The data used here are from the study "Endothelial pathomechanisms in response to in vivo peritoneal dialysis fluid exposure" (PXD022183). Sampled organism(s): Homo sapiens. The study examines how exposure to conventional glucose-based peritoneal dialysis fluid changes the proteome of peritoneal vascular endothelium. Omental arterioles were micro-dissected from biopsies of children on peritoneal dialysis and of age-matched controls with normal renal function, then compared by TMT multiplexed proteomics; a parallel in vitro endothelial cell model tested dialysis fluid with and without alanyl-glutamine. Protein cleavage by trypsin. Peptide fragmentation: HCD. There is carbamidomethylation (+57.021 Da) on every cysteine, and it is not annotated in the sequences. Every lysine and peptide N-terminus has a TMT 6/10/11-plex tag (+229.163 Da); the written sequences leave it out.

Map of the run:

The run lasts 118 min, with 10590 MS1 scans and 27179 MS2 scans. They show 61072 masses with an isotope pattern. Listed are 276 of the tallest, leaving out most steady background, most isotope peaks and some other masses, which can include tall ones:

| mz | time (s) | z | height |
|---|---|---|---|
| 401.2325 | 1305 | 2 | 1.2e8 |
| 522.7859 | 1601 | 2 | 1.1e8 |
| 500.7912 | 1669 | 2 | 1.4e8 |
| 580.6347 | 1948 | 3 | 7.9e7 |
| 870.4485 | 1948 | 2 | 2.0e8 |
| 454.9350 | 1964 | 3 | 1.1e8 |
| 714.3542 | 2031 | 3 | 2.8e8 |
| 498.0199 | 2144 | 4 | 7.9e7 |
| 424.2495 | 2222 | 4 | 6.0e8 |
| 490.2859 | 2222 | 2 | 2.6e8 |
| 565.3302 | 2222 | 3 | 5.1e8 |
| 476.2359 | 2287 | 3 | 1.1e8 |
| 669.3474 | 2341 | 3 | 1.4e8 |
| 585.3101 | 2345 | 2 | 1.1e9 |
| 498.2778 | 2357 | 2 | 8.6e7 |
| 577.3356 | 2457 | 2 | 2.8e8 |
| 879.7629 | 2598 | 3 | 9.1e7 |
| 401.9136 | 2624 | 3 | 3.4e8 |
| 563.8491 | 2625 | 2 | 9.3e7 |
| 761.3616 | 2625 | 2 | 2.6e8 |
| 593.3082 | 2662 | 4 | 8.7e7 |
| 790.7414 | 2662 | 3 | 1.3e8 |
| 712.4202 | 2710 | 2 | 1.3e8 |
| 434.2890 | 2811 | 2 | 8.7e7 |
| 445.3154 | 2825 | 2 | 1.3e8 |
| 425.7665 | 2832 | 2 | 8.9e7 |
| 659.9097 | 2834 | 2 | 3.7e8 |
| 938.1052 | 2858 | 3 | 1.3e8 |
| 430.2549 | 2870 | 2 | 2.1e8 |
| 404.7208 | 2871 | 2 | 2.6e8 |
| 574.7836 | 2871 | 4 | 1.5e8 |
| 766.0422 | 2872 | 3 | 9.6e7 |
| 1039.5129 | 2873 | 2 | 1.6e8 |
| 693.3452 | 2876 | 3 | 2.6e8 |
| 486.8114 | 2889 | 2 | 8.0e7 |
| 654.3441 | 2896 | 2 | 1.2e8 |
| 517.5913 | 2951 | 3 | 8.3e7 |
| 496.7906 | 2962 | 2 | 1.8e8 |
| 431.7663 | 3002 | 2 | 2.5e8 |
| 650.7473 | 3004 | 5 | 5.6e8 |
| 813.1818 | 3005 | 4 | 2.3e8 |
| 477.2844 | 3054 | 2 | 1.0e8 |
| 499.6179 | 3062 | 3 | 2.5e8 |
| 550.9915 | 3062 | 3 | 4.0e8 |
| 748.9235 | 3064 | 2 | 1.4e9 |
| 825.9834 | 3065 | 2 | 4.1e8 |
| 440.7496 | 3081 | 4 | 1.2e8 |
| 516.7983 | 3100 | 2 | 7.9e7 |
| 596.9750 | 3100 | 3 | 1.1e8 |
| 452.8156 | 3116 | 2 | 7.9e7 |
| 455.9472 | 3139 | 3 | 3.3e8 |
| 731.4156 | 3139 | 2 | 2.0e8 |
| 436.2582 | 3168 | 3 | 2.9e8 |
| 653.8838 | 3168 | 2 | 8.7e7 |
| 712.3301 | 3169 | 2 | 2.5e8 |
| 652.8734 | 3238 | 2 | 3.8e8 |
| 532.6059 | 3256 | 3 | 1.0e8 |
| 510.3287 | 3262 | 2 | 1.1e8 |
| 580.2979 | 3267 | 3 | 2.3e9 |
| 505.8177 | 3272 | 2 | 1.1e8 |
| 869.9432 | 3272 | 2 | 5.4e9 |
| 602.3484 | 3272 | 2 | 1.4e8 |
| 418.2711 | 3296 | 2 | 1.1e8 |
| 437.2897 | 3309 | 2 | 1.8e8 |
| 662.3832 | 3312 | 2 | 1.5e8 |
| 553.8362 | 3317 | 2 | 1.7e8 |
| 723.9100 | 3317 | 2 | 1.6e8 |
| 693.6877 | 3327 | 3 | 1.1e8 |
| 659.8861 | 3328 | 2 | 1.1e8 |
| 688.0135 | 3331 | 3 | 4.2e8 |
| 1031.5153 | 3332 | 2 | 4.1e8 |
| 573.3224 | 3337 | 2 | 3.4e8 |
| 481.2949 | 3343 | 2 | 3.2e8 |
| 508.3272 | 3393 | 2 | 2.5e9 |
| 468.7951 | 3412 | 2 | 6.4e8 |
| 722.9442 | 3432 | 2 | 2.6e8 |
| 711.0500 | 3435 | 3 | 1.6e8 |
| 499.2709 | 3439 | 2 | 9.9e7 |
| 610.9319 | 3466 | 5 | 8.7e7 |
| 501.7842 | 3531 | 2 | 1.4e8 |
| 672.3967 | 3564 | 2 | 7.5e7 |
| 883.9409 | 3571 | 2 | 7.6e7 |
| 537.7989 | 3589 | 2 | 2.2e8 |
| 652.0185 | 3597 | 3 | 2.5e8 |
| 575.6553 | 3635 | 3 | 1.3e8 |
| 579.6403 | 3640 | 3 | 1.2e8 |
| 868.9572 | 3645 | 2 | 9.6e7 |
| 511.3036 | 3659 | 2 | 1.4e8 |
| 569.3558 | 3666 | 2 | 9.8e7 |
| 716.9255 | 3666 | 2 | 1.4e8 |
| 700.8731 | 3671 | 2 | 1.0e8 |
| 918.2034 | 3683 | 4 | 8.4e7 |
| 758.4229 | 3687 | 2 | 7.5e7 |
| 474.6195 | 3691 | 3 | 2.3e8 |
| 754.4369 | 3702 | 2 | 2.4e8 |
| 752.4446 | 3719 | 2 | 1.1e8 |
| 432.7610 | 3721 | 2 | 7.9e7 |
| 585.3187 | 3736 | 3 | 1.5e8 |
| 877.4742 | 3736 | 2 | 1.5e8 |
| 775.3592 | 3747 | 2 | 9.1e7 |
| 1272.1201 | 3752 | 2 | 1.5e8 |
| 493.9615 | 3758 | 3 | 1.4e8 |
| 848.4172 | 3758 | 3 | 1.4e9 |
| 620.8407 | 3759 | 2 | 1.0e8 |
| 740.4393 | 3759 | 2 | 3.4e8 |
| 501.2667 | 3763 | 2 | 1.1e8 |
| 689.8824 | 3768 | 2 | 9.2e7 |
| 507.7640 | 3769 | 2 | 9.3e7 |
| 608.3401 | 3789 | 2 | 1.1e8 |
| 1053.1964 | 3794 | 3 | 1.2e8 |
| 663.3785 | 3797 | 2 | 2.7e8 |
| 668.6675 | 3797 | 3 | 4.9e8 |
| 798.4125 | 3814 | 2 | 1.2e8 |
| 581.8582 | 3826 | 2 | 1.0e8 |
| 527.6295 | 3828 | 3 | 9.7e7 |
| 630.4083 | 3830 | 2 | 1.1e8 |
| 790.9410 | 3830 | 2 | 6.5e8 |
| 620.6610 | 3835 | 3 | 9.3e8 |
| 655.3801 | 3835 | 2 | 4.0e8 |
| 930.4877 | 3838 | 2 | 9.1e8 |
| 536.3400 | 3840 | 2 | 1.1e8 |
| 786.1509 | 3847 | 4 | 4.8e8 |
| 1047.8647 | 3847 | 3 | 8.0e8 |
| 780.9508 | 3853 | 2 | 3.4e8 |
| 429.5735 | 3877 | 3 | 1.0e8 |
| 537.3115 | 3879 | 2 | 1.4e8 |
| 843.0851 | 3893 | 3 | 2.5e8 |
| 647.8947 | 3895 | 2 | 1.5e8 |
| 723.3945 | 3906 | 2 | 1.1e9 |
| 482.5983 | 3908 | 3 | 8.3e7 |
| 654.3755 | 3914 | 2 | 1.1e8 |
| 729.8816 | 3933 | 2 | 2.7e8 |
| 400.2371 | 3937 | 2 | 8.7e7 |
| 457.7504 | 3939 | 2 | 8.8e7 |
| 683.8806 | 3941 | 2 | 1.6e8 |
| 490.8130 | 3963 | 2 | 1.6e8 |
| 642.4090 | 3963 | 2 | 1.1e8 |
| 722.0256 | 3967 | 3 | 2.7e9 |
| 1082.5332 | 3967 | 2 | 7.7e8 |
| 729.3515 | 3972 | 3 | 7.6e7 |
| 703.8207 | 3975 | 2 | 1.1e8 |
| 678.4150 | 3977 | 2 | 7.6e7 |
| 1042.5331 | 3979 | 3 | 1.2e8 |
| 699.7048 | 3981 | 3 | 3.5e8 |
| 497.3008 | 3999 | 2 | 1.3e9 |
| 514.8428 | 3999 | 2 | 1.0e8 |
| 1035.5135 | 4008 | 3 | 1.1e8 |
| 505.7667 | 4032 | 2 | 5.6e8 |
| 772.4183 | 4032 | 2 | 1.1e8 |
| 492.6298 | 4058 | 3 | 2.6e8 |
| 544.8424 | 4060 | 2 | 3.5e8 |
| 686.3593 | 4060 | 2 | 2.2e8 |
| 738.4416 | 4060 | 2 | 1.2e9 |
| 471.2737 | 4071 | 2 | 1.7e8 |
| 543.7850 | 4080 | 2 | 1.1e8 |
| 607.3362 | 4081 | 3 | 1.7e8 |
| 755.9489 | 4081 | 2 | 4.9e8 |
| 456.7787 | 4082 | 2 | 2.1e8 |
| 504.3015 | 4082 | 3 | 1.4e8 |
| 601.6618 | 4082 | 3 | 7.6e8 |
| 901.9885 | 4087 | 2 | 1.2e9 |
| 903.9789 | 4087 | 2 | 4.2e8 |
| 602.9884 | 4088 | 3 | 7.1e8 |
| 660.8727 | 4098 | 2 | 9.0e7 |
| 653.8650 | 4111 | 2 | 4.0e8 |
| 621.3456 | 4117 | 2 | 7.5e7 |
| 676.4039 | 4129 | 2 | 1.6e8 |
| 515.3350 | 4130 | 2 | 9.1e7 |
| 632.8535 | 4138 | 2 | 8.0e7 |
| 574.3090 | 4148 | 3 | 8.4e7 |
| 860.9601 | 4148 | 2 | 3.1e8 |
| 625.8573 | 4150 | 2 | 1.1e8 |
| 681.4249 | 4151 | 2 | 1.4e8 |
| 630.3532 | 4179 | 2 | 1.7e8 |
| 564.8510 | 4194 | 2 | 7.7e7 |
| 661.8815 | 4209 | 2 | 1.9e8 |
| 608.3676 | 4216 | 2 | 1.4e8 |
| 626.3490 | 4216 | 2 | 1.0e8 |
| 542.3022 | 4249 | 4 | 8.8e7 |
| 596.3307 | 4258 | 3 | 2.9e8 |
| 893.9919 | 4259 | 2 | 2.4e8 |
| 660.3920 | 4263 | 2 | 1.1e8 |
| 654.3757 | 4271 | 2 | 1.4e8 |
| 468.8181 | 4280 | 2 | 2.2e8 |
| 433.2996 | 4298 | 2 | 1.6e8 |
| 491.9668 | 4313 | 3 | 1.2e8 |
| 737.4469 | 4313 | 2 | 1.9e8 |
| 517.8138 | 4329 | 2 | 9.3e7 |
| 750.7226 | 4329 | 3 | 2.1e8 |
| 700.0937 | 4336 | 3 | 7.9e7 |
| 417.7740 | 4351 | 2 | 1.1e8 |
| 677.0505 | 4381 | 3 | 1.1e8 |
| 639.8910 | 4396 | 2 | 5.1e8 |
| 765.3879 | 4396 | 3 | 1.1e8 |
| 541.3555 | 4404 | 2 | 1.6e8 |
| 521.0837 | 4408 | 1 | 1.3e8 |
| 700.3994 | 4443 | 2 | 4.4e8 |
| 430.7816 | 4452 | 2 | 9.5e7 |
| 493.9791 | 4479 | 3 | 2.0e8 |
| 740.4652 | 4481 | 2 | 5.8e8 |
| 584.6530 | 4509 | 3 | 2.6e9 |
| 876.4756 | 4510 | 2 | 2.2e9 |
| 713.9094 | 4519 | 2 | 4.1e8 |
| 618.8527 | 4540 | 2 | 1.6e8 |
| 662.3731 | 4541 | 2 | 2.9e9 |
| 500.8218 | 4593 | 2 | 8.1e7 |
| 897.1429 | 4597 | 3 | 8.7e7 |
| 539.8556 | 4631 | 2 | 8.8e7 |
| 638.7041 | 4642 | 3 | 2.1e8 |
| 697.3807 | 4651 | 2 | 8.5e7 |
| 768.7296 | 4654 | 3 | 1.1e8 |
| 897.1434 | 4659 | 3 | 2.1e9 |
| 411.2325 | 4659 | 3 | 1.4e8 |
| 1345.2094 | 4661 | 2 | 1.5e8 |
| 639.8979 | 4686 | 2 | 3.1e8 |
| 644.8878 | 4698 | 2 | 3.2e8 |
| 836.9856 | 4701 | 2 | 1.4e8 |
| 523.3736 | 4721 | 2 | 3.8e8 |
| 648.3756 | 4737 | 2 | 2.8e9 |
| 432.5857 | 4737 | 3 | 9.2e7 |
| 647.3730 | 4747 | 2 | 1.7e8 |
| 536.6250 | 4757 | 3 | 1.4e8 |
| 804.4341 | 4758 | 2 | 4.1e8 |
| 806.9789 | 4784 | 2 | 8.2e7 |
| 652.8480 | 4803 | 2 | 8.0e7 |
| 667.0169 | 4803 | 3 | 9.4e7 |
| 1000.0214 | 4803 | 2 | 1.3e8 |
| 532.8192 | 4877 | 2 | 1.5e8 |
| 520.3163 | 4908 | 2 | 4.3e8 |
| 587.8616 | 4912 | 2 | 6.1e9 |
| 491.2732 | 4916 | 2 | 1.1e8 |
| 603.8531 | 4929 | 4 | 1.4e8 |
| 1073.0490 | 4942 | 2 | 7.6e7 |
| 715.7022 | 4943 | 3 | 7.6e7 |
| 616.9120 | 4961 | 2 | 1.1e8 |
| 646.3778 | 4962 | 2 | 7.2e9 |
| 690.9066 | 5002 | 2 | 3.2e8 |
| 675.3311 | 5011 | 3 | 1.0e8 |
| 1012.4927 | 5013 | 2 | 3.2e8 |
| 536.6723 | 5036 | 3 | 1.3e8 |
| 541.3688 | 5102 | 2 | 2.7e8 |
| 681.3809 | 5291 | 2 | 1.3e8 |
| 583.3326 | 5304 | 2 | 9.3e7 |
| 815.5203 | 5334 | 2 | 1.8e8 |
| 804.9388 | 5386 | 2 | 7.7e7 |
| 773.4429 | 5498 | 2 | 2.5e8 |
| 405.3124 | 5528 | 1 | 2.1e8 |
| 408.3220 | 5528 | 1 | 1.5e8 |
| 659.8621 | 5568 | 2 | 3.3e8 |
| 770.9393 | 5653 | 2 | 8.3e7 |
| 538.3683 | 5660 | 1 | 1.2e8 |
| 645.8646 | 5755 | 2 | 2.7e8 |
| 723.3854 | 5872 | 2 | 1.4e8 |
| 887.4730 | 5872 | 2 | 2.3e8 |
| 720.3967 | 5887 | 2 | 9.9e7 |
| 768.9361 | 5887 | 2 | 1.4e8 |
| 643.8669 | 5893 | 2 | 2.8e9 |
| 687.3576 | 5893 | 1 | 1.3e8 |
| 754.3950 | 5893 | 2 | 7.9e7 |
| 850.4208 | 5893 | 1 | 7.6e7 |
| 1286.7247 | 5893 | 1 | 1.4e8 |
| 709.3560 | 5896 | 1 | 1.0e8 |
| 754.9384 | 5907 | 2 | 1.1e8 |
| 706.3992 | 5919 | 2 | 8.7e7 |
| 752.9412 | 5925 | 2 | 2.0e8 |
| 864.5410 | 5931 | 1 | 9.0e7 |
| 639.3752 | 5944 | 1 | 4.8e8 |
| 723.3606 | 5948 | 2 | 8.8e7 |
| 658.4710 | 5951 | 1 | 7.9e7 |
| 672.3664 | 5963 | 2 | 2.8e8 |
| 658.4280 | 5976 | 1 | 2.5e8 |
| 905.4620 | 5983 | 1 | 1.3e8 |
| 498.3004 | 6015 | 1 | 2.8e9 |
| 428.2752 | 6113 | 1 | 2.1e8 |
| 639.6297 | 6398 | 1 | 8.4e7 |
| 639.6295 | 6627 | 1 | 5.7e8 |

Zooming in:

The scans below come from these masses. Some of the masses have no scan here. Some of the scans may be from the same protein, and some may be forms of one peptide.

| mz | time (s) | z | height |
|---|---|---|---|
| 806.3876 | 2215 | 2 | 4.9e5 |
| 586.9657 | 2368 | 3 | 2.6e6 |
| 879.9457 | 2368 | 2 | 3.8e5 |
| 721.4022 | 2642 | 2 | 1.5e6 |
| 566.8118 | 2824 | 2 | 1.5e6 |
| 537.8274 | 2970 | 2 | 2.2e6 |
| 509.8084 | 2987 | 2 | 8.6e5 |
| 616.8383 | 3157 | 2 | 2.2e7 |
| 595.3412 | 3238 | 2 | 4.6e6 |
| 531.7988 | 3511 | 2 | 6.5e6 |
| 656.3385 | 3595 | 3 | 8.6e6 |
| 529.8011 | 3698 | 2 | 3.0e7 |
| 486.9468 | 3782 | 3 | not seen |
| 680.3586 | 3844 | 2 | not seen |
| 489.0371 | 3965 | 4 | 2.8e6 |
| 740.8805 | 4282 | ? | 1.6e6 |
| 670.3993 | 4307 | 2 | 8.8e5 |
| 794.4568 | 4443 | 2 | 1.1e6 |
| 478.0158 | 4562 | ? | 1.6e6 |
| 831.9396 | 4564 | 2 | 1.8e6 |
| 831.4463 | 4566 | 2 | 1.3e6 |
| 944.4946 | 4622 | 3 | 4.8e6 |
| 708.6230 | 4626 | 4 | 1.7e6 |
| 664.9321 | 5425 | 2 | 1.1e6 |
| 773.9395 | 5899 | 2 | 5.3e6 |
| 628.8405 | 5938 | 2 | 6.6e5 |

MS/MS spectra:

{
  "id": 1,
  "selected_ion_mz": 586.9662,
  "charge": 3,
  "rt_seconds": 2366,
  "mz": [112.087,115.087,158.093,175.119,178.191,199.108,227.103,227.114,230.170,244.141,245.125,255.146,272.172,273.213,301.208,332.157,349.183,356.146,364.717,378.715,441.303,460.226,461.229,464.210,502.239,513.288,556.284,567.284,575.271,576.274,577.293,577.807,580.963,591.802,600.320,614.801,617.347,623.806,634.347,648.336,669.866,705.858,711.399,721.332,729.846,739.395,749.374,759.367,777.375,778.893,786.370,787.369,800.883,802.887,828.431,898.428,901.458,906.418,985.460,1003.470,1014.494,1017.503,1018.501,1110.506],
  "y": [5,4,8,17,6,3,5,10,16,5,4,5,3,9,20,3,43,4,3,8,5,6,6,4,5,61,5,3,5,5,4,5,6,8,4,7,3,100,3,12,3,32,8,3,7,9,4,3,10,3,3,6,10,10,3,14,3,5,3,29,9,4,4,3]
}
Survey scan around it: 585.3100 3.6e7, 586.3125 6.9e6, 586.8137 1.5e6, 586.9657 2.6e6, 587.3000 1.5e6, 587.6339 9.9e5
Assigned peaks: {"y1": 175.12, "y3": 349.18, "y4": 464.21, "y5": 577.29, "y6": 648.34, "y7": 777.38, "y8": 906.42, "y9": 1003.47, "y9^2+": 502.24, "y11^2+": 623.81, "y13^2+": 729.85, "b1": 301.21, "b3": 513.29, "b4": 600.32, "b5^2+": 378.72, "b8^2+": 556.28, "b9^2+": 591.80, "b11^2+": 705.86, "b12^2+": 749.37, "y1-17": 158.09, "y2-18": 244.14, "y2-17": 245.13, "y3-17": 332.16, "y7-18": 759.37, "y9-18": 985.46, "y11-18^2+": 614.80, "y13-17^2+": 721.33, "b5-17": 739.40, "a1": 273.21, "precursor-18^3+": 580.96, "int PE-28": 199.11, "int PE": 227.10, "int PEE": 356.15, "immonium R-17": 112.09, "cleaved tag": 230.17}
Ranking:
1. APDSRPEEALDSSR: 99%

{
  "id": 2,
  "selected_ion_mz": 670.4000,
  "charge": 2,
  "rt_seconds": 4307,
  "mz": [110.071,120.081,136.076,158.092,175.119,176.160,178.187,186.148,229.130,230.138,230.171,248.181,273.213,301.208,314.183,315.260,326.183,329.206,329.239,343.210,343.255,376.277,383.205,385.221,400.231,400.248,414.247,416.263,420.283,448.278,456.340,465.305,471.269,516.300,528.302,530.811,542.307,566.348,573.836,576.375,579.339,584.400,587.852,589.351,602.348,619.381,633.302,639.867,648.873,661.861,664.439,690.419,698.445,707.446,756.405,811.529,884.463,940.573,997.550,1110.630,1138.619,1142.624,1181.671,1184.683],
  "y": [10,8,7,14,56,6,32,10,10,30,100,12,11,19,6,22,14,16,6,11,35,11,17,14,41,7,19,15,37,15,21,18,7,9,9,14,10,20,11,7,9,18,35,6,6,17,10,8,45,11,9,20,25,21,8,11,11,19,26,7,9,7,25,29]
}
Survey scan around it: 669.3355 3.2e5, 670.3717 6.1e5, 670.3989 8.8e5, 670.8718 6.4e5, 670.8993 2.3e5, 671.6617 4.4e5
Assigned peaks: {"y1": 175.12, "y7": 756.41, "y8": 884.46, "y9": 997.55, "b1": 343.26, "b2": 456.34, "b3": 584.40, "b4": 698.45, "b5": 811.53, "y1-17": 158.09, "y3-18": 383.21, "a1": 315.26, "cleaved tag": 230.17}
Ranking:
1. ILQNLAGEPR: 99%

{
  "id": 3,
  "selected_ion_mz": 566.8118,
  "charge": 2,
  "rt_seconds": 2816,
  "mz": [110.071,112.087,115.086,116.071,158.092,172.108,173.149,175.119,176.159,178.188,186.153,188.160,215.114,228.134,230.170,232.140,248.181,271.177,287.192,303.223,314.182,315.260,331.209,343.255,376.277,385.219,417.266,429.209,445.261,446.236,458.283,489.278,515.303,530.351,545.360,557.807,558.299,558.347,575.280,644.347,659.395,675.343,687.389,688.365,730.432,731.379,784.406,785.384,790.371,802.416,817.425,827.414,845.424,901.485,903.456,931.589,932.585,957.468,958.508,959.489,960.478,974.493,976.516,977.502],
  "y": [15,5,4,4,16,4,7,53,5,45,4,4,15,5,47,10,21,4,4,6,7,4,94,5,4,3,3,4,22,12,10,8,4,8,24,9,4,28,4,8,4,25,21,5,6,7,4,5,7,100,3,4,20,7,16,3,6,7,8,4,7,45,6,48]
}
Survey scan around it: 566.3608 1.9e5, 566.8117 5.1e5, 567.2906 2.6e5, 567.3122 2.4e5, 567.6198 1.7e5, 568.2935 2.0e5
Assigned peaks: {"y1": 175.12, "y2": 232.14, "y3": 331.21, "y4": 446.24, "y5": 575.28, "y6": 688.37, "b2": 445.26, "b3": 558.35, "b4": 687.39, "b5": 802.42, "b6": 901.49, "b7": 958.51, "y1-17": 158.09, "y2-17": 215.11, "y3-17": 314.18, "y4-17": 429.21, "b5-18": 784.41, "b5-17": 785.38, "a1": 303.22, "a2": 417.27, "a3": 530.35, "a4": 659.40, "precursor-18^2+": 557.81, "precursor-17^2+": 558.30, "int NL": 228.13, "immonium R-17": 112.09, "cleaved tag": 230.17}
Ranking:
1. TNLEDVGR: 98%

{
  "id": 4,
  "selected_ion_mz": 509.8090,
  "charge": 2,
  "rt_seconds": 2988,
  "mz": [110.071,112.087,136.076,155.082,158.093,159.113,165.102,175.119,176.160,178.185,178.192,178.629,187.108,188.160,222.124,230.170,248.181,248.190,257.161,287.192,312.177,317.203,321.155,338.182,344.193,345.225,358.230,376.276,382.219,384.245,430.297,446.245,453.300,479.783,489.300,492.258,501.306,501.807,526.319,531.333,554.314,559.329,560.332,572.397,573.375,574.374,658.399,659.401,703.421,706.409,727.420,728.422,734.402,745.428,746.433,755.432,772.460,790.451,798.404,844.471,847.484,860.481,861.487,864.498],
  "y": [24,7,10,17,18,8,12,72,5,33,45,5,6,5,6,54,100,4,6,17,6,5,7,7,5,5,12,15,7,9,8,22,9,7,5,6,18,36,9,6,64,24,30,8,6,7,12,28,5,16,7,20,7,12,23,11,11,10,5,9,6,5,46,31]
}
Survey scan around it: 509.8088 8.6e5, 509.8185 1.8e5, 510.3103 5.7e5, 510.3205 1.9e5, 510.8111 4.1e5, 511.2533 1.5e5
Assigned peaks: {"y1": 175.12, "y5": 573.38, "y5^2+": 287.19, "b1": 317.20, "b2": 446.25, "b3": 559.33, "b4": 658.40, "b5": 745.43, "y1-17": 158.09, "y2-17": 257.16, "y3-17": 344.19, "b5-18": 727.42, "a3": 531.33, "immonium R-17": 112.09, "cleaved tag": 230.17}
Ranking:
1. SEIVSVR: 95%

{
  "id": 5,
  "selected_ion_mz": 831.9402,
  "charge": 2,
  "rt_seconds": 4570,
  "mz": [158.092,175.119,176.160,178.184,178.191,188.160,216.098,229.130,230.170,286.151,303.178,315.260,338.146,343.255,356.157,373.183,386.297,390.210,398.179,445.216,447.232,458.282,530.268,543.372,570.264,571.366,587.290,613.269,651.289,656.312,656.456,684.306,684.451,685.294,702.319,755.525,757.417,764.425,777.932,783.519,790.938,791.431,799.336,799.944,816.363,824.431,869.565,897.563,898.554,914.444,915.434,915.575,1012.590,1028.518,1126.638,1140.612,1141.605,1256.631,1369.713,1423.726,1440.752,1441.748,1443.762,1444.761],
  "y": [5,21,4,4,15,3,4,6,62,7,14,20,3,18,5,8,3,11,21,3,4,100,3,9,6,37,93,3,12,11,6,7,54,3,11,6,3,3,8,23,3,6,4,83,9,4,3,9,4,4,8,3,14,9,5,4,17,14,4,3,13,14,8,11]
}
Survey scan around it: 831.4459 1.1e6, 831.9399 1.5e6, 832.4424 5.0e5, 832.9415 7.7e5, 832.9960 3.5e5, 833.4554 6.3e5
Assigned peaks: {"y1": 175.12, "y2": 303.18, "y3": 390.21, "y6": 651.29, "b1": 343.26, "b2": 458.28, "b3": 571.37, "b4": 684.45, "b5": 783.52, "b6": 897.56, "b7": 1012.59, "b9": 1126.64, "y1-17": 158.09, "y2-17": 286.15, "y3-17": 373.18, "y5-64": 530.27, "y6-64": 587.29, "y7-64": 702.32, "y8-64": 816.36, "y9-64": 915.43, "y10-64": 1028.52, "y11-64": 1141.61, "b10-17": 1256.63, "a1": 315.26, "a3": 543.37, "a4": 656.46, "a5": 755.53, "a6": 869.57, "precursor-64^2+": 799.94, "int SQ": 216.10, "cleaved tag": 230.17}
Ranking:
1. IDILVNN[+0.9840]GGM[+15.9949]SQR: 98%

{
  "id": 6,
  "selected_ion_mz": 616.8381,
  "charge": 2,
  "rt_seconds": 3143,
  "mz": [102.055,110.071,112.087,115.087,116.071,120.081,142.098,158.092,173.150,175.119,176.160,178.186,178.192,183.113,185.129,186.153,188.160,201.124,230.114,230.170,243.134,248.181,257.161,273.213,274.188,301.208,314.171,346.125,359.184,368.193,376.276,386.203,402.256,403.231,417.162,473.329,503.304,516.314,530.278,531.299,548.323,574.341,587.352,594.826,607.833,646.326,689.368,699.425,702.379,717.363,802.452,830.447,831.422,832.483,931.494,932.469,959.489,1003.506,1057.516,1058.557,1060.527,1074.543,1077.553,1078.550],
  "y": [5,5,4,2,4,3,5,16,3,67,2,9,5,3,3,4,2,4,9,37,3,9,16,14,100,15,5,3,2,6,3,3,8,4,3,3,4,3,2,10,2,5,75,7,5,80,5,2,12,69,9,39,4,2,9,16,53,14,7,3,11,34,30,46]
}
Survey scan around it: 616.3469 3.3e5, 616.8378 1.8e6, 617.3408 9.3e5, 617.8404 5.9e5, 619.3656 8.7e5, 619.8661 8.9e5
Assigned peaks: {"y1": 175.12, "y2": 274.19, "y3": 403.23, "y4": 516.31, "y5": 587.35, "y6": 702.38, "y7": 831.42, "y8": 932.47, "b1": 301.21, "b2": 402.26, "b3": 531.30, "b4": 646.33, "b5": 717.36, "b6": 830.45, "b7": 959.49, "b8": 1058.56, "y1-17": 158.09, "y2-17": 257.16, "y3-17": 386.20, "a1": 273.21, "a3": 503.30, "a5": 689.37, "a6": 802.45, "a7": 931.49, "precursor-18^2+": 607.83, "int AL": 185.13, "int LE": 243.13, "int ALE": 314.17, "int TED": 346.13, "int TEDA": 417.16, "immonium E": 102.06, "immonium R-17": 112.09, "cleaved tag": 230.17}
Ranking:
1. ATEDALEVR: 99%

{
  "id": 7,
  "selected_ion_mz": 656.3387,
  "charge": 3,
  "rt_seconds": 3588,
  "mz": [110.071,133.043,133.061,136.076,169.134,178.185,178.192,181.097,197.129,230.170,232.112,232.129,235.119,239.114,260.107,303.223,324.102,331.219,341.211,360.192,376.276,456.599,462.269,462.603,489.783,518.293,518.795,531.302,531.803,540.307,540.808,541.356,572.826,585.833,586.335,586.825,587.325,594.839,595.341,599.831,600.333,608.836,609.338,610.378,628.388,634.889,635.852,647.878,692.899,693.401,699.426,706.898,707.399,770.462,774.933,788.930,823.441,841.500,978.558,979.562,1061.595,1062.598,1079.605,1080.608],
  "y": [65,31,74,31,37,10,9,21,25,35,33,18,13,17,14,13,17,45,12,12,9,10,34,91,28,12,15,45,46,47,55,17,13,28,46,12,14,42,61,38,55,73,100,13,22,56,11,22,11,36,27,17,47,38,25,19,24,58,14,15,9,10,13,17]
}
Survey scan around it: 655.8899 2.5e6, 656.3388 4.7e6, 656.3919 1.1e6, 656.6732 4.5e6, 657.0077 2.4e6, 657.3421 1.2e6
Assigned peaks: {"y1": 133.06, "y2": 232.13, "b1": 331.22, "b3": 541.36, "b4": 628.39, "b5": 699.43, "b6": 770.46, "b7": 841.50, "b8": 978.56, "b8^2+": 489.78, "b9": 1079.61, "b9^2+": 540.31, "b10^2+": 608.84, "b12^2+": 706.90, "b4-18": 610.38, "b9-18": 1061.60, "b9-18^2+": 531.30, "b10-18^2+": 599.83, "a1": 303.22, "int PVY": 360.19, "immonium H": 110.07, "immonium C(cam)": 133.04, "immonium Y": 136.08, "cleaved tag": 230.17, "b9-18^2+ 13C": 531.80, "b9^2+ 13C": 540.81, "b10-18^2+ 13C": 600.33, "b10^2+ 13C": 609.34, "b8 13C": 979.56, "b9-18 13C": 1062.60}
Ranking:
1. TPLSAAAHTHPVYCVN: 99%

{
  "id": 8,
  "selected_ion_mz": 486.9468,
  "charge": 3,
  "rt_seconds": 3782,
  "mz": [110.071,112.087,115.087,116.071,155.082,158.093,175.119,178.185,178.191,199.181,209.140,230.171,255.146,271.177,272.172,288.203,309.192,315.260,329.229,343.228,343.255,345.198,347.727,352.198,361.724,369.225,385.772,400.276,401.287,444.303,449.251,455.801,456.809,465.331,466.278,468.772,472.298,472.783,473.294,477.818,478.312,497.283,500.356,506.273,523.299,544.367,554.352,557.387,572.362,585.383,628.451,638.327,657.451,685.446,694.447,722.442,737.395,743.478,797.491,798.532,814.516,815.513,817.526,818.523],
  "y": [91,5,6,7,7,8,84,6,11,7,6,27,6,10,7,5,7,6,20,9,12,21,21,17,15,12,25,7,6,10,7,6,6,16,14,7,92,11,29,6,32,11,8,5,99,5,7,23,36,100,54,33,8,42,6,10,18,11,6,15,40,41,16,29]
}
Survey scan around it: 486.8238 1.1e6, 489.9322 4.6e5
Assigned peaks: {"y1": 175.12, "y2": 272.17, "y3": 369.23, "y4": 466.28, "y5": 523.30, "y6": 638.33, "y7": 737.40, "b1": 343.26, "b2": 472.30, "b3": 585.38, "b4": 722.44, "b4^2+": 361.72, "b6^2+": 468.77, "b7^2+": 497.28, "y1-17": 158.09, "y2-17": 255.15, "y3-17": 352.20, "y4-17": 449.25, "y5-17": 506.27, "a1": 315.26, "a2": 444.30, "a3": 557.39, "a4": 694.45, "int GP": 155.08, "immonium H": 110.07, "immonium R-17": 112.09, "cleaved tag": 230.17}
Ranking:
1. LELHVDGPPPR: 99%

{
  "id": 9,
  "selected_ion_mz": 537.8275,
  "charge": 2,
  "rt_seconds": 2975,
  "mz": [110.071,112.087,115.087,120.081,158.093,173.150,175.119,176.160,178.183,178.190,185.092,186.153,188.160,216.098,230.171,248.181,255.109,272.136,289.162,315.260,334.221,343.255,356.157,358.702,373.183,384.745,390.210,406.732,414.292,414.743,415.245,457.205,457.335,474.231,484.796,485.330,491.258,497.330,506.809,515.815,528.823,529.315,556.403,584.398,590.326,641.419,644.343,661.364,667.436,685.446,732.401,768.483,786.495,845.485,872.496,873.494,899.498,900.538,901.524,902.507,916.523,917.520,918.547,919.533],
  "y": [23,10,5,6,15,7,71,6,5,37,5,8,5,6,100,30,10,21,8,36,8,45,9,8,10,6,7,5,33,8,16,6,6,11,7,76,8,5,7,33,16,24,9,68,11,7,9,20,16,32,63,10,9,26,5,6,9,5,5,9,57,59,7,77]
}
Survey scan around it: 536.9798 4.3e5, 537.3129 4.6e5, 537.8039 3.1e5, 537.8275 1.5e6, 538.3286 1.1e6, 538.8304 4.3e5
Assigned peaks: {"y1": 175.12, "y2": 289.16, "y3": 390.21, "y4": 491.26, "y5": 590.33, "y6": 661.36, "y7": 732.40, "b1": 343.26, "b2": 414.29, "b3": 485.33, "b4": 584.40, "b5": 685.45, "b6": 786.50, "b7": 900.54, "y1-17": 158.09, "y2-17": 272.14, "y3-17": 373.18, "y4-17": 474.23, "y6-17": 644.34, "b5-18": 667.44, "b6-18": 768.48, "a1": 315.26, "a3": 457.34, "a4": 556.40, "precursor-18^2+": 528.82, "precursor-17^2+": 529.32, "int TN": 216.10, "immonium R-17": 112.09, "cleaved tag": 230.17}
Ranking:
1. LAAVTTNR: 99%

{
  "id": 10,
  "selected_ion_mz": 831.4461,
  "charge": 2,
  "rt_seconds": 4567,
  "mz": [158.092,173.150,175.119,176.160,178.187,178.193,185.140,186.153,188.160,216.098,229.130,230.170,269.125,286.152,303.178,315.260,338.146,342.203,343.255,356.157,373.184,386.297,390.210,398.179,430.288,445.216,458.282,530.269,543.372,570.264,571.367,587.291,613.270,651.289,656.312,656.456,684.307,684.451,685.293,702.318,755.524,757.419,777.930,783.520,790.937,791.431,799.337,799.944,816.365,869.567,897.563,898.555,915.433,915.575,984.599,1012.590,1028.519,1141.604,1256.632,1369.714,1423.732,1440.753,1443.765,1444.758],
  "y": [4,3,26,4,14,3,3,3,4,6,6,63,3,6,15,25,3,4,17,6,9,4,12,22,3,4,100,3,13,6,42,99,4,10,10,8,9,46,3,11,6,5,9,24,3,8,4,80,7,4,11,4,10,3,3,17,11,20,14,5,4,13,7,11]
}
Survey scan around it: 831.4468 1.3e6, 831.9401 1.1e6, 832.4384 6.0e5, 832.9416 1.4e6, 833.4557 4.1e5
Against scan 5, the neutral mass is about 0.99 Da lighter. The peaks in common include that scan's b3, b4, b5, b6, y1, y2, y3 and y6.
Assigned peaks: {"y1": 175.12, "y2": 303.18, "y3": 390.21, "y6": 651.29, "b1": 343.26, "b2": 458.28, "b3": 571.37, "b4": 684.45, "b5": 783.52, "b6": 897.56, "y1-17": 158.09, "y2-17": 286.15, "y3-17": 373.18, "y5-64": 530.27, "y6-64": 587.29, "a1": 315.26, "a2": 430.29, "a3": 543.37, "a4": 656.46, "a5": 755.52, "a6": 869.57, "int DIL": 342.20, "cleaved tag": 230.17}
Ranking:
1. IDILVNNGGM[+15.9949]SQR: 99%

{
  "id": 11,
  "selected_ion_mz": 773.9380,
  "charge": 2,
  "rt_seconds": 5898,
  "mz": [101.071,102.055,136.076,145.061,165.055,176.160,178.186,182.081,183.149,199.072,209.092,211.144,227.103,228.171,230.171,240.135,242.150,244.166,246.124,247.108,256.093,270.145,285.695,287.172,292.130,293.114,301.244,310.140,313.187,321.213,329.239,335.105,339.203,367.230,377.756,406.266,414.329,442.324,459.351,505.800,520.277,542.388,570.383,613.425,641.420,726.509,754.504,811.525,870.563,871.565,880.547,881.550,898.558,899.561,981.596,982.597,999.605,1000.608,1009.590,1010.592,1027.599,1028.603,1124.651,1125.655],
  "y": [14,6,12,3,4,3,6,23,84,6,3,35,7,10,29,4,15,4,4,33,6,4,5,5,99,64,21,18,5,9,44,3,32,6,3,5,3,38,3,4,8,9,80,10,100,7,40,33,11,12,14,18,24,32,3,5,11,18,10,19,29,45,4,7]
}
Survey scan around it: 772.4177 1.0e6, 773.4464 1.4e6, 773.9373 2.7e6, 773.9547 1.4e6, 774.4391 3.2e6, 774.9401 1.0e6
Assigned peaks: {"y1": 182.08, "y2": 310.14, "y4": 520.28, "b1": 329.24, "b2": 442.32, "b3": 570.38, "b4": 641.42, "b5": 754.50, "b6": 811.53, "b7": 898.56, "b8": 1027.60, "b9": 1124.65, "y2-18": 292.13, "y2-17": 293.11, "b7-18": 880.55, "b8-18": 1009.59, "a1": 301.24, "a2": 414.33, "a3": 542.39, "a4": 613.43, "a5": 726.51, "a7": 870.56, "a8": 999.61, "int GS": 145.06, "int PI-28": 183.15, "int EP-18": 209.09, "int PI": 211.14, "int EP": 227.10, "int LQ": 242.15, "int LQA": 313.19, "int PIQ": 339.20, "immonium Q": 101.07, "immonium E": 102.06, "immonium Y": 136.08, "cleaved tag": 230.17, "a7 13C": 871.57}
Ranking:
1. VLQALGSEPIQY: 99%

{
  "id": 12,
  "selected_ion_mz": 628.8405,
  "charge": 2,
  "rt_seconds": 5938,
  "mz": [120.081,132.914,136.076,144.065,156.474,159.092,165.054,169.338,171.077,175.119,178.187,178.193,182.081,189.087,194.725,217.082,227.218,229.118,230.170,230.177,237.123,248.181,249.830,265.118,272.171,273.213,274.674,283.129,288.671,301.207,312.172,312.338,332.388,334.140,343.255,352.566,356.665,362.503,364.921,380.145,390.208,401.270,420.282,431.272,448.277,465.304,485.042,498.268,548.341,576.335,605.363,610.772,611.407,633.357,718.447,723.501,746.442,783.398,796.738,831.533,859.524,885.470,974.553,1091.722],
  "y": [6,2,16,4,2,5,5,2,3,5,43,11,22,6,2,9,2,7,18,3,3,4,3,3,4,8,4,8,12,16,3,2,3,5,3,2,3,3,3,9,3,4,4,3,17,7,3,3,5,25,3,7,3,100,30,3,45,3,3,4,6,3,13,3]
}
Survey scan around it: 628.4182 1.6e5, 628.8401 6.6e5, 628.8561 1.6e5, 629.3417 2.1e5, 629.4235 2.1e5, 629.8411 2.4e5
Assigned peaks: {"y1": 182.08, "y2": 283.13, "b1": 301.21, "b2": 448.28, "b3": 576.34, "b4": 633.36, "b5": 746.44, "b6": 859.52, "b7": 974.55, "y2-18": 265.12, "y3-18": 380.15, "a1": 273.21, "a2": 420.28, "a3": 548.34, "a4": 605.36, "a5": 718.45, "a6": 831.53, "int DT-28": 189.09, "int DT": 217.08, "int LD": 229.12, "immonium F": 120.08, "immonium Y": 136.08, "cleaved tag": 230.17}
Ranking:
1. AFQGLLDTY: 99%

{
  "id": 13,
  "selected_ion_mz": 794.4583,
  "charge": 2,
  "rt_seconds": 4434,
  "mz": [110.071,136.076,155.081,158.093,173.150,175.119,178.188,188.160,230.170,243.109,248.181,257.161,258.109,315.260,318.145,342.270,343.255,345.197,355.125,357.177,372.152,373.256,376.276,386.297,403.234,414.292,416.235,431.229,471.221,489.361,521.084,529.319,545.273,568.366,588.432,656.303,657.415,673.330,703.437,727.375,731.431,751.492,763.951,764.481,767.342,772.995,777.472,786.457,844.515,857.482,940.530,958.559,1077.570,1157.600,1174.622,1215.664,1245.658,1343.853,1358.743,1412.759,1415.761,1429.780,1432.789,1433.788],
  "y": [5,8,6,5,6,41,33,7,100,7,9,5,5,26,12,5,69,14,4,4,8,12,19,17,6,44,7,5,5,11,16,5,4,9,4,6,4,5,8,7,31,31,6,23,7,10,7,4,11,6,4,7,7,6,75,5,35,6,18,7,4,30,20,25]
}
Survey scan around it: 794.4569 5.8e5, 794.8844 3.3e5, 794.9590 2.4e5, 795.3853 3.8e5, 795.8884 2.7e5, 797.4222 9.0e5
Assigned peaks: {"y1": 175.12, "y3": 373.26, "y7": 857.48, "y9": 1077.57, "y10": 1174.62, "y11": 1245.66, "b1": 343.26, "b2": 414.29, "b4": 568.37, "b5": 731.43, "b6": 844.52, "b7": 958.56, "b9": 1215.66, "y1-17": 158.09, "y2-17": 257.16, "y6-17": 727.38, "y10-17": 1157.60, "a1": 315.26, "a2": 386.30, "a5": 703.44, "int PG": 155.08, "int NQ": 243.11, "int QE": 258.11, "int PGY": 318.15, "int QEV": 357.18, "int NQE": 372.15, "int PGYI": 431.23, "int NQEV": 471.22, "int PGYIN": 545.27, "int PGYINQ": 673.33, "immonium Y": 136.08, "cleaved tag": 230.17}
Ranking:
1. LAPGYINQEVVR: 99%

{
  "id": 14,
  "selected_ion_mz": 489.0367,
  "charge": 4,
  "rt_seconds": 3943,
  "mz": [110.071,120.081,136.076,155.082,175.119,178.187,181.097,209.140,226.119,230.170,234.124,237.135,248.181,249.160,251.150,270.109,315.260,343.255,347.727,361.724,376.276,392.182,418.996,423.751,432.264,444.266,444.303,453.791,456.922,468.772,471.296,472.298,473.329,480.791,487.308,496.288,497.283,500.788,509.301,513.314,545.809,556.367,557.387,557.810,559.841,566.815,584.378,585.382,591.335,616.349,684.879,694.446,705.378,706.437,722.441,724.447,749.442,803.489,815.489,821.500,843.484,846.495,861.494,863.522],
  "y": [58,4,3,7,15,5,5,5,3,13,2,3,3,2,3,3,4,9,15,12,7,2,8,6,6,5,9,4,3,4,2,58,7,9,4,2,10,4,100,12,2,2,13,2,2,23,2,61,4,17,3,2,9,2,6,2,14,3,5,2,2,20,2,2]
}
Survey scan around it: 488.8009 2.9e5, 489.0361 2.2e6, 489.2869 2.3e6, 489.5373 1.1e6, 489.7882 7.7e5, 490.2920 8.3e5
Against scan 8, this peptide measures about 494.30 Da heavier. Shared peaks include that scan's b1, b2, b3, b4, b4^2+, b6^2+, b7^2+ and y1. Shifted by that mass: that scan's y3 to 863.52 (y7 here).
Assigned peaks: {"y1": 175.12, "y4": 513.31, "y7": 863.52, "y7^2+": 432.26, "y8^2+": 480.79, "y9^2+": 509.30, "y10^2+": 566.82, "y11^2+": 616.35, "y12^2+": 684.88, "y12^3+": 456.92, "b1": 343.26, "b2": 472.30, "b3": 585.38, "b4": 722.44, "b4^2+": 361.72, "b6^2+": 468.77, "b7^2+": 497.28, "b8^2+": 545.81, "y4-17": 496.29, "y6-17": 749.44, "y7-17": 846.50, "y7-17^2+": 423.75, "y9-17^2+": 500.79, "y10-18^2+": 557.81, "a1": 315.26, "a2": 444.30, "a3": 557.39, "a4": 694.45, "int GP": 155.08, "int HV-28": 209.14, "int PQ": 226.12, "int HV": 237.14, "int LH": 251.15, "int DGP": 270.11, "immonium H": 110.07, "cleaved tag": 230.17}
Ranking:
1. LELHVDGPPPRPQLR: 99%

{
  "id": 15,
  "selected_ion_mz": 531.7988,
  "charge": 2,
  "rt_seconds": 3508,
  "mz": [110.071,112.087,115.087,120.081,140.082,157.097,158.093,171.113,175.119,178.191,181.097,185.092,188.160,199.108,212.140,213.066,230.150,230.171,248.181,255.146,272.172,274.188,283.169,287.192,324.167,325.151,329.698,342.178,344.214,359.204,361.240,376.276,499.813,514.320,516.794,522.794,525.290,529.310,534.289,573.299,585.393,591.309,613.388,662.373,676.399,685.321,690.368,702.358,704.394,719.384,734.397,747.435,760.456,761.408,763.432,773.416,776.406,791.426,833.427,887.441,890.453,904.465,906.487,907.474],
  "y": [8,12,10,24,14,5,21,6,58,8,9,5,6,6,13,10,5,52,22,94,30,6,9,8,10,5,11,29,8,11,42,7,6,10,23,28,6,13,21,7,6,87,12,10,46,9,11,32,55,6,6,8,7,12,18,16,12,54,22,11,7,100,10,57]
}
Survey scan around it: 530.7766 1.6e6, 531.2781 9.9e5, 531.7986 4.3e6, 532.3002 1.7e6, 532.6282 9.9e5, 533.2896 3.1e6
Assigned peaks: {"y1": 175.12, "y2": 272.17, "y3": 359.20, "y5": 529.31, "y6": 719.38, "y7": 776.41, "b1": 287.19, "b2": 344.21, "b3": 534.29, "b4": 591.31, "b5": 704.39, "b6": 791.43, "y1-17": 158.09, "y2-17": 255.15, "y3-17": 342.18, "y6-17": 702.36, "b4-18": 573.30, "b6-18": 773.42, "a5": 676.40, "a6": 763.43, "precursor-18^2+": 522.79, "int SP-28": 157.10, "int GI": 171.11, "int SP": 185.09, "immonium R-17": 112.09, "cleaved tag": 230.17}
Ranking:
1. GGW[+3.9949]GISPR: 90%

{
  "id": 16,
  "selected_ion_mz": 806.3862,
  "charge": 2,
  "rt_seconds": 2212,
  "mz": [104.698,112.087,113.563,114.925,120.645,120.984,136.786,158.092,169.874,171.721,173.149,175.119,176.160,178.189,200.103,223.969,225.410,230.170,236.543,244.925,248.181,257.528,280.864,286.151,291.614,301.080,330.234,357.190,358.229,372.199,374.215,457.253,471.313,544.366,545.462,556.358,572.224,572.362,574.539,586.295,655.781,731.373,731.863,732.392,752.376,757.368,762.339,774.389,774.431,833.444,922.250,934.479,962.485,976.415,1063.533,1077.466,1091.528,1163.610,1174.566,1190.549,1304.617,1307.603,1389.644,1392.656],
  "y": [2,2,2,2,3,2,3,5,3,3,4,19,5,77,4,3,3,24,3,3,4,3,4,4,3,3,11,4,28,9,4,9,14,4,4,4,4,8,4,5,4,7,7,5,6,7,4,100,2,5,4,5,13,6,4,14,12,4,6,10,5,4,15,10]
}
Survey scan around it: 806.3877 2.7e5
Assigned peaks: {"y1": 175.12, "y3": 374.22, "b1": 358.23, "b2": 471.31, "b3": 572.36, "b4": 732.39, "b5": 833.44, "b6": 962.49, "b7": 1091.53, "y1-17": 158.09, "y2-17": 286.15, "y3-17": 357.19, "y4-64": 457.25, "y5-64": 586.30, "y8-64": 976.42, "y9-64": 1077.47, "y10-64": 1190.55, "b8-64": 1174.57, "a1": 330.23, "a3": 544.37, "a7": 1063.53, "precursor-64^2+": 774.39, "immonium R-17": 112.09, "cleaved tag": 230.17}
Ranking:
1. QLTCTEEM[+15.9949]AQR: 99%

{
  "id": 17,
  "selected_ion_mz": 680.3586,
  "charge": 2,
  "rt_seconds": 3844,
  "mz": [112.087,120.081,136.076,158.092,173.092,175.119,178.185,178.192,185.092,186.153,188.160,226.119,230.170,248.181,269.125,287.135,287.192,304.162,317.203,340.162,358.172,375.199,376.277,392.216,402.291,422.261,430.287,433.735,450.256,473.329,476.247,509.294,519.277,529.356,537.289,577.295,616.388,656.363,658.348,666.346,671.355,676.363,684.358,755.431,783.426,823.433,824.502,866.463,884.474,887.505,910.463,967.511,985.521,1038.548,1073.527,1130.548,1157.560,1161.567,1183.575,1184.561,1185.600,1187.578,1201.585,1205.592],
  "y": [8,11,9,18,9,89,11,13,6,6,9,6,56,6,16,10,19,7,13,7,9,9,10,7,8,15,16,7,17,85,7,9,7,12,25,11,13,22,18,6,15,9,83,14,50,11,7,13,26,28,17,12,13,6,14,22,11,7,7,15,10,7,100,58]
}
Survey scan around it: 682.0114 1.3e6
Assigned peaks: {"y1": 175.12, "y2": 304.16, "y3": 375.20, "y4": 476.25, "y5": 577.30, "y6": 676.36, "y7": 823.43, "y8": 910.46, "y9": 1073.53, "b1": 287.19, "b2": 450.26, "b3": 537.29, "b4": 684.36, "b5": 783.43, "b6": 884.47, "b7": 985.52, "b9": 1185.60, "y1-17": 158.09, "y2-17": 287.14, "y3-17": 358.17, "y6-18": 658.35, "b3-18": 519.28, "b4-18": 666.35, "b6-18": 866.46, "b7-18": 967.51, "b8-18": 1038.55, "a2": 422.26, "a3": 509.29, "a4": 656.36, "a5": 755.43, "precursor-18^2+": 671.36, "int TA": 173.09, "immonium R-17": 112.09, "immonium F": 120.08, "immonium Y": 136.08, "cleaved tag": 230.17}
Ranking:
1. GYSFVTTAER: 99%

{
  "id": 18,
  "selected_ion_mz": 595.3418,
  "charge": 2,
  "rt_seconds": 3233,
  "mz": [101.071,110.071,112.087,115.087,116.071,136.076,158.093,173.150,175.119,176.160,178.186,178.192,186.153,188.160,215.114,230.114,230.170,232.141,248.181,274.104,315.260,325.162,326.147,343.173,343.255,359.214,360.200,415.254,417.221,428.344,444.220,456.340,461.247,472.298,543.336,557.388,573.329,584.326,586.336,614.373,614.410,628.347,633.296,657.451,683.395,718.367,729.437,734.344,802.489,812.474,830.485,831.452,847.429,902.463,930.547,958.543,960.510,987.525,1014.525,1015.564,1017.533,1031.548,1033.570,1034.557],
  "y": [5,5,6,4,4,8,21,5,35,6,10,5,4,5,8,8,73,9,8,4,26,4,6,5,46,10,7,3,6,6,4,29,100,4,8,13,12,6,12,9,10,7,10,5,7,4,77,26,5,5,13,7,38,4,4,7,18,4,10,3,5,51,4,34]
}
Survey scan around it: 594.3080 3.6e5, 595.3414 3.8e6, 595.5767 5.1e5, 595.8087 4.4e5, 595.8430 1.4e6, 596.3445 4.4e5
Assigned peaks: {"y1": 175.12, "y2": 232.14, "y3": 360.20, "y4": 461.25, "y6": 633.30, "y7": 734.34, "y8": 847.43, "b1": 343.26, "b2": 456.34, "b3": 557.39, "b4": 614.41, "b5": 729.44, "b6": 830.49, "b7": 958.54, "b8": 1015.56, "y1-17": 158.09, "y2-17": 215.11, "y3-17": 343.17, "y4-17": 444.22, "b6-18": 812.47, "a1": 315.26, "a2": 428.34, "a6": 802.49, "a7": 930.55, "precursor-18^2+": 586.34, "int TQ": 230.11, "int TGD": 274.10, "immonium Q": 101.07, "immonium R-17": 112.09, "cleaved tag": 230.17}
Ranking:
1. LLTGDTQGR: 99%

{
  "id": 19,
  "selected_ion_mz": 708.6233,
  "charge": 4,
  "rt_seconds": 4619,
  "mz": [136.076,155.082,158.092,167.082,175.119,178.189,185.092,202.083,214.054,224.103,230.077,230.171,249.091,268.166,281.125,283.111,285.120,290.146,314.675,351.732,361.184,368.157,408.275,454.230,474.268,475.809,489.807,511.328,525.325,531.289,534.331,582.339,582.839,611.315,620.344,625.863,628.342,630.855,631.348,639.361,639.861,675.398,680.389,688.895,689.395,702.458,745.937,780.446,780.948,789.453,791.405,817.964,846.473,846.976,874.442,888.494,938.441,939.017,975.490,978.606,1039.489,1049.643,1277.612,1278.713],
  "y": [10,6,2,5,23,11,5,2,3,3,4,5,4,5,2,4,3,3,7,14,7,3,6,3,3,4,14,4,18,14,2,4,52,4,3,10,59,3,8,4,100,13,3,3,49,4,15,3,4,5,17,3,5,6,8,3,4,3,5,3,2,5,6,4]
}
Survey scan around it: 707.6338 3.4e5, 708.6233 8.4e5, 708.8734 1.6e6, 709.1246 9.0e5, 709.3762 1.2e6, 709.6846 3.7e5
Assigned peaks: {"y1": 175.12, "y2": 290.15, "y3": 361.18, "y4": 474.27, "y5": 531.29, "y6": 628.34, "y6^2+": 314.68, "y7": 791.41, "y8": 938.44, "y9": 1039.49, "b2": 702.46, "b2^2+": 351.73, "b3^2+": 408.28, "b4": 978.61, "b4^2+": 489.81, "b5": 1049.64, "b5^2+": 525.33, "b6^2+": 582.84, "b7": 1278.71, "b7^2+": 639.86, "b8^2+": 689.40, "b9^2+": 745.94, "b10^2+": 789.45, "b11^2+": 817.96, "b12^2+": 846.47, "y1-17": 158.09, "y6-17": 611.32, "y8-64": 874.44, "y9-64": 975.49, "y13-64": 1277.61, "b7-18^2+": 630.86, "b7-17^2+": 631.35, "b8-18^2+": 680.39, "b10-18^2+": 780.45, "b14-17^2+": 939.02, "int PG": 155.08, "int SGG": 202.08, "int N[+0.9840]N": 230.08, "int TM[+15.9949]": 249.09, "int PGI": 268.17, "int PGIAD": 454.23, "immonium Y": 136.08, "cleaved tag": 230.17, "b10-18^2+ 13C": 780.95, "b12^2+ 13C": 846.98}
Ranking:
1. KDLYAN[+0.9840]NVLSGGTTM[+15.9949]YPGIADR: 85%
2. KDLYANN[+0.9840]VLSGGTTM[+15.9949]YPGIADR: 15%
Positional isomers that this scan does not fully resolve.

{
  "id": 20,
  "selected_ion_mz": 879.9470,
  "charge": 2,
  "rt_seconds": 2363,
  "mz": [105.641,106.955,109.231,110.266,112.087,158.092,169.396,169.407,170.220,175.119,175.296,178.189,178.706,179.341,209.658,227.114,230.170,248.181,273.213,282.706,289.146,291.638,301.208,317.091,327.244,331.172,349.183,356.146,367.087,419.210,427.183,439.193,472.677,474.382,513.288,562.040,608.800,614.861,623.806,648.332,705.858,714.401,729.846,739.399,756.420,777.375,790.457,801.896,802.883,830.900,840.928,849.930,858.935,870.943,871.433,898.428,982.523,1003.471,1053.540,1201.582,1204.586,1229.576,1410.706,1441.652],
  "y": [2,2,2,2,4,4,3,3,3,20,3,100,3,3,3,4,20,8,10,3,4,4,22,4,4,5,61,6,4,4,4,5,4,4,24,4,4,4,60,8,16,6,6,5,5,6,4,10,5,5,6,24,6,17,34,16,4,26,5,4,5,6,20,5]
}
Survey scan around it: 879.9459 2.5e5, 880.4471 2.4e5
Same neutral mass as scan 1, at another charge and at about the same time. The peaks in common include that scan's b11^2+, y1, y3, y6, y7, y9, y11^2+ and y13^2+.
Assigned peaks: {"y1": 175.12, "y3": 349.18, "y6": 648.33, "y7": 777.38, "y9": 1003.47, "y11^2+": 623.81, "y13^2+": 729.85, "b1": 301.21, "b3": 513.29, "b5": 756.42, "b7": 982.52, "b11": 1410.71, "b11^2+": 705.86, "y1-17": 158.09, "y3-18": 331.17, "y11-17": 1229.58, "y13-17": 1441.65, "b5-17": 739.40, "a1": 273.21, "precursor-18^2+": 870.94, "precursor-17^2+": 871.43, "int PEE": 356.15, "int PEEA": 427.18, "immonium R-17": 112.09, "cleaved tag": 230.17}
Ranking:
1. APDSRPEEALDSSR: 99%

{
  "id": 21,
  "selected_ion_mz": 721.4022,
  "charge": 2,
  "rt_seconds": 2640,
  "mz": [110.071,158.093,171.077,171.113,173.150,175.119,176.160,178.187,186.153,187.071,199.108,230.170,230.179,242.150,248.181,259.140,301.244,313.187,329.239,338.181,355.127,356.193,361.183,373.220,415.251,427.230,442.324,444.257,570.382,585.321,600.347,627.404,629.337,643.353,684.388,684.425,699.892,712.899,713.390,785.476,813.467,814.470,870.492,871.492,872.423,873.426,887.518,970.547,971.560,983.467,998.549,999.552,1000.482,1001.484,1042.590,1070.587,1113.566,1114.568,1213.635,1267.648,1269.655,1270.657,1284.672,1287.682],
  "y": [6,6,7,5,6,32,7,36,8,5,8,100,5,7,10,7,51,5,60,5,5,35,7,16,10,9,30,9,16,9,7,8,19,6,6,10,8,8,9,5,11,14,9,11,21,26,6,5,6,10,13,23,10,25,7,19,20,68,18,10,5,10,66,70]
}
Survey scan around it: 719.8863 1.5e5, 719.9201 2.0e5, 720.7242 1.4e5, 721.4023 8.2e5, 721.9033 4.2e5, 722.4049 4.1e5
Assigned peaks: {"y1": 175.12, "y3": 373.22, "y4": 444.26, "y6": 629.34, "y9": 872.42, "y10": 1000.48, "y11": 1113.57, "b1": 329.24, "b2": 442.32, "b3": 570.38, "b4": 627.40, "b5": 684.43, "b6": 813.47, "b7": 870.49, "b8": 998.55, "y1-17": 158.09, "y2-17": 259.14, "y3-17": 356.19, "y4-17": 427.23, "a1": 301.24, "a6": 785.48, "a8": 970.55, "cleaved tag": 230.17}
Ranking:
1. VLQGGEGQAPTR: 99%

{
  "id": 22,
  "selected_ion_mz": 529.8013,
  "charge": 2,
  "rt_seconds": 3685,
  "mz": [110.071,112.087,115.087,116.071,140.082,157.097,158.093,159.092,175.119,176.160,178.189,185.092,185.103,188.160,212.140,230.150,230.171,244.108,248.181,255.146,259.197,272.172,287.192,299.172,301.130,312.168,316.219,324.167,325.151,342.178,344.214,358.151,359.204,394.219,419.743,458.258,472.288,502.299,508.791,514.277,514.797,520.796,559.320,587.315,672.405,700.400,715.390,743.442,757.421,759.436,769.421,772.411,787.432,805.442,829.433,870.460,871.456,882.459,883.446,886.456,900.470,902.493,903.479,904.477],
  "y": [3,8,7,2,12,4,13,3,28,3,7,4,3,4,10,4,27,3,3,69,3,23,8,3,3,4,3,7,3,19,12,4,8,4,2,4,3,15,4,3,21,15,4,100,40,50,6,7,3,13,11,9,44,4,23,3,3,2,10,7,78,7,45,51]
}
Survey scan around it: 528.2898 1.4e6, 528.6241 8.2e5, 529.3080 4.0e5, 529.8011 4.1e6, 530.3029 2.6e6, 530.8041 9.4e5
Against scan 15, this peptide measures about 4.00 Da lighter. Recurring here: scan 15's b1, b2, y1, y2 and y3. Shifted by that mass: scan 15's b4 to 587.32, b5 to 700.40, b6 to 787.43, y6 to 715.39, y7 to 772.41.
Assigned peaks: {"y1": 175.12, "y2": 272.17, "y3": 359.20, "y4": 472.29, "y6": 715.39, "y7": 772.41, "b1": 287.19, "b2": 344.21, "b4": 587.32, "b5": 700.40, "b6": 787.43, "y1-17": 158.09, "y2-17": 255.15, "y3-17": 342.18, "b6-18": 769.42, "a1": 259.20, "a2": 316.22, "a3": 502.30, "a4": 559.32, "a5": 672.41, "a6": 759.44, "precursor-18^2+": 520.80, "int SP-28": 157.10, "int SP": 185.09, "int GW": 244.11, "int GWG": 301.13, "immonium R-17": 112.09, "immonium W": 159.09, "cleaved tag": 230.17}
Ranking:
1. GGWGISPR: 99%

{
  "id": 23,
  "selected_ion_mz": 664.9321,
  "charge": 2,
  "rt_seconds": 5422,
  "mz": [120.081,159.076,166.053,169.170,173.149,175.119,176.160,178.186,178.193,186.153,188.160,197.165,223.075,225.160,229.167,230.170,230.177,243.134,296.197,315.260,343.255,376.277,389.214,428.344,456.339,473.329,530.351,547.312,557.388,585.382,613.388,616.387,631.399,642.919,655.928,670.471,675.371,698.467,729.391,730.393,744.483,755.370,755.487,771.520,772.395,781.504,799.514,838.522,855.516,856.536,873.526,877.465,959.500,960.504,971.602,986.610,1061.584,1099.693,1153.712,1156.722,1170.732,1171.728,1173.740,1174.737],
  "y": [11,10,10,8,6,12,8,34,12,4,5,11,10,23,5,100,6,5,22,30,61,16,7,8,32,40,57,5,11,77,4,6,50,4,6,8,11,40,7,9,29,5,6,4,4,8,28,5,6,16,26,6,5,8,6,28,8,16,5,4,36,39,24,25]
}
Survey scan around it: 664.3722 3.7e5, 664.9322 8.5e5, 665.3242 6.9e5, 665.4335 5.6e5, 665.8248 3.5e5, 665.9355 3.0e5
Assigned peaks: {"y1": 376.28, "y2": 473.33, "y3": 530.35, "y4": 631.40, "y5": 744.48, "y6": 873.53, "y7": 986.61, "b1": 343.26, "b2": 456.34, "b3": 585.38, "b4": 698.47, "b5": 799.51, "b6": 856.54, "y4-18": 613.39, "y6-18": 855.52, "b5-18": 781.50, "b6-18": 838.52, "a1": 315.26, "a2": 428.34, "a3": 557.39, "a4": 670.47, "a5": 771.52, "precursor-18^2+": 655.93, "int TG": 159.08, "int LE": 243.13, "cleaved tag": 230.17}
Ranking:
1. LLELTGPK: 99%

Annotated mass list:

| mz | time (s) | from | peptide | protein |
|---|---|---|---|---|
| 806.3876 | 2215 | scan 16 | QLTCTEEM[+15.9949]AQR | NHERF2 |
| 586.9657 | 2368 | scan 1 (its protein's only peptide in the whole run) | APDSRPEEALDSSR | TMEM119 (rests on one peptide) |
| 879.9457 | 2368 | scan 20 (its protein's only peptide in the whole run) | APDSRPEEALDSSR | TMEM119 (rests on one peptide) |
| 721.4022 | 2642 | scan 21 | VLQGGEGQAPTR | ACAT1 |
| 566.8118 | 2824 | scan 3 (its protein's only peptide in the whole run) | TNLEDVGR | TSFM (rests on one peptide) |
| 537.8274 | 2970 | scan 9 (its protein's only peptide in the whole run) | LAAVTTNR | POR (rests on one peptide) |
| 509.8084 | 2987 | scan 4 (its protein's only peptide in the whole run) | SEIVSVR | TBC1D24 (rests on one peptide) |
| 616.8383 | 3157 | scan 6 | ATEDALEVR | MYO1C |
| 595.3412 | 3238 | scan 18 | LLTGDTQGR | A1BG |
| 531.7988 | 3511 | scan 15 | GGW[+3.9949]GISPR | PPP2CA (or a close relative) |
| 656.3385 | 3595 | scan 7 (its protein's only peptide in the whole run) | TPLSAAAHTHPVYCVN | DYNC1I2 (or a close relative) (rests on one peptide) |
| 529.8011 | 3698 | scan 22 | GGWGISPR | PPP2CA (or a close relative) |
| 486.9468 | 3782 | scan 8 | LELHVDGPPPR | A1BG |
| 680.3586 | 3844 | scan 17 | GYSFVTTAER | ACTA2 (or a close relative) |
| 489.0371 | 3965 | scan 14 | LELHVDGPPPRPQLR | A1BG |
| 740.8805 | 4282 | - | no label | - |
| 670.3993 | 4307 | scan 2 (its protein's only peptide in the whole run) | ILQNLAGEPR | UNC80 (rests on one peptide) |
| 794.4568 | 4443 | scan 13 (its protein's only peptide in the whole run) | LAPGYINQEVVR | FBXL18 (rests on one peptide) |
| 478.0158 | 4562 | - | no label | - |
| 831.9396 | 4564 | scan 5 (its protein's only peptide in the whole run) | IDILVNN[+0.9840]GGM[+15.9949]SQR | DHRS7 (rests on one peptide) |
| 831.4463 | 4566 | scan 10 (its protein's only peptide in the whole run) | IDILVNNGGM[+15.9949]SQR | DHRS7 (rests on one peptide) |
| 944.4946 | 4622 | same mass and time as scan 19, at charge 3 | KDLYAN[+0.9840]NVLSGGTTM[+15.9949]YPGIADR (site uncertain) | ACTA2 (or a close relative) |
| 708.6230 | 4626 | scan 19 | KDLYAN[+0.9840]NVLSGGTTM[+15.9949]YPGIADR (site uncertain) | ACTA2 (or a close relative) |
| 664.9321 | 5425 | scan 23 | LLELTGPK | A1BG |
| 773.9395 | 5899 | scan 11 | VLQALGSEPIQY | MYO1C |
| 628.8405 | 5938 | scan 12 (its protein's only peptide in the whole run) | AFQGLLDTY | NAPRT (rests on one peptide) |

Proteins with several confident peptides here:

- Scans 6 and 11: 2 peptides of Unconventional myosin-Ic (MYO1C, O00159). These scans cover residues 725-733 and 910-921 of its 1063 residues.
- Scans 8, 14, 18 and 23: 4 peptides of Alpha-1B-glycoprotein (A1BG, P04217). These scans cover residues 82-90, 107-114 and 392-406 of its 495 residues.
- Scans 17 and 19: 2 peptides of Actin, aortic smooth muscle (ACTA2, P62736). These scans cover residues 199-208 and 293-314 of its 377 residues. Each could also come from a close relative.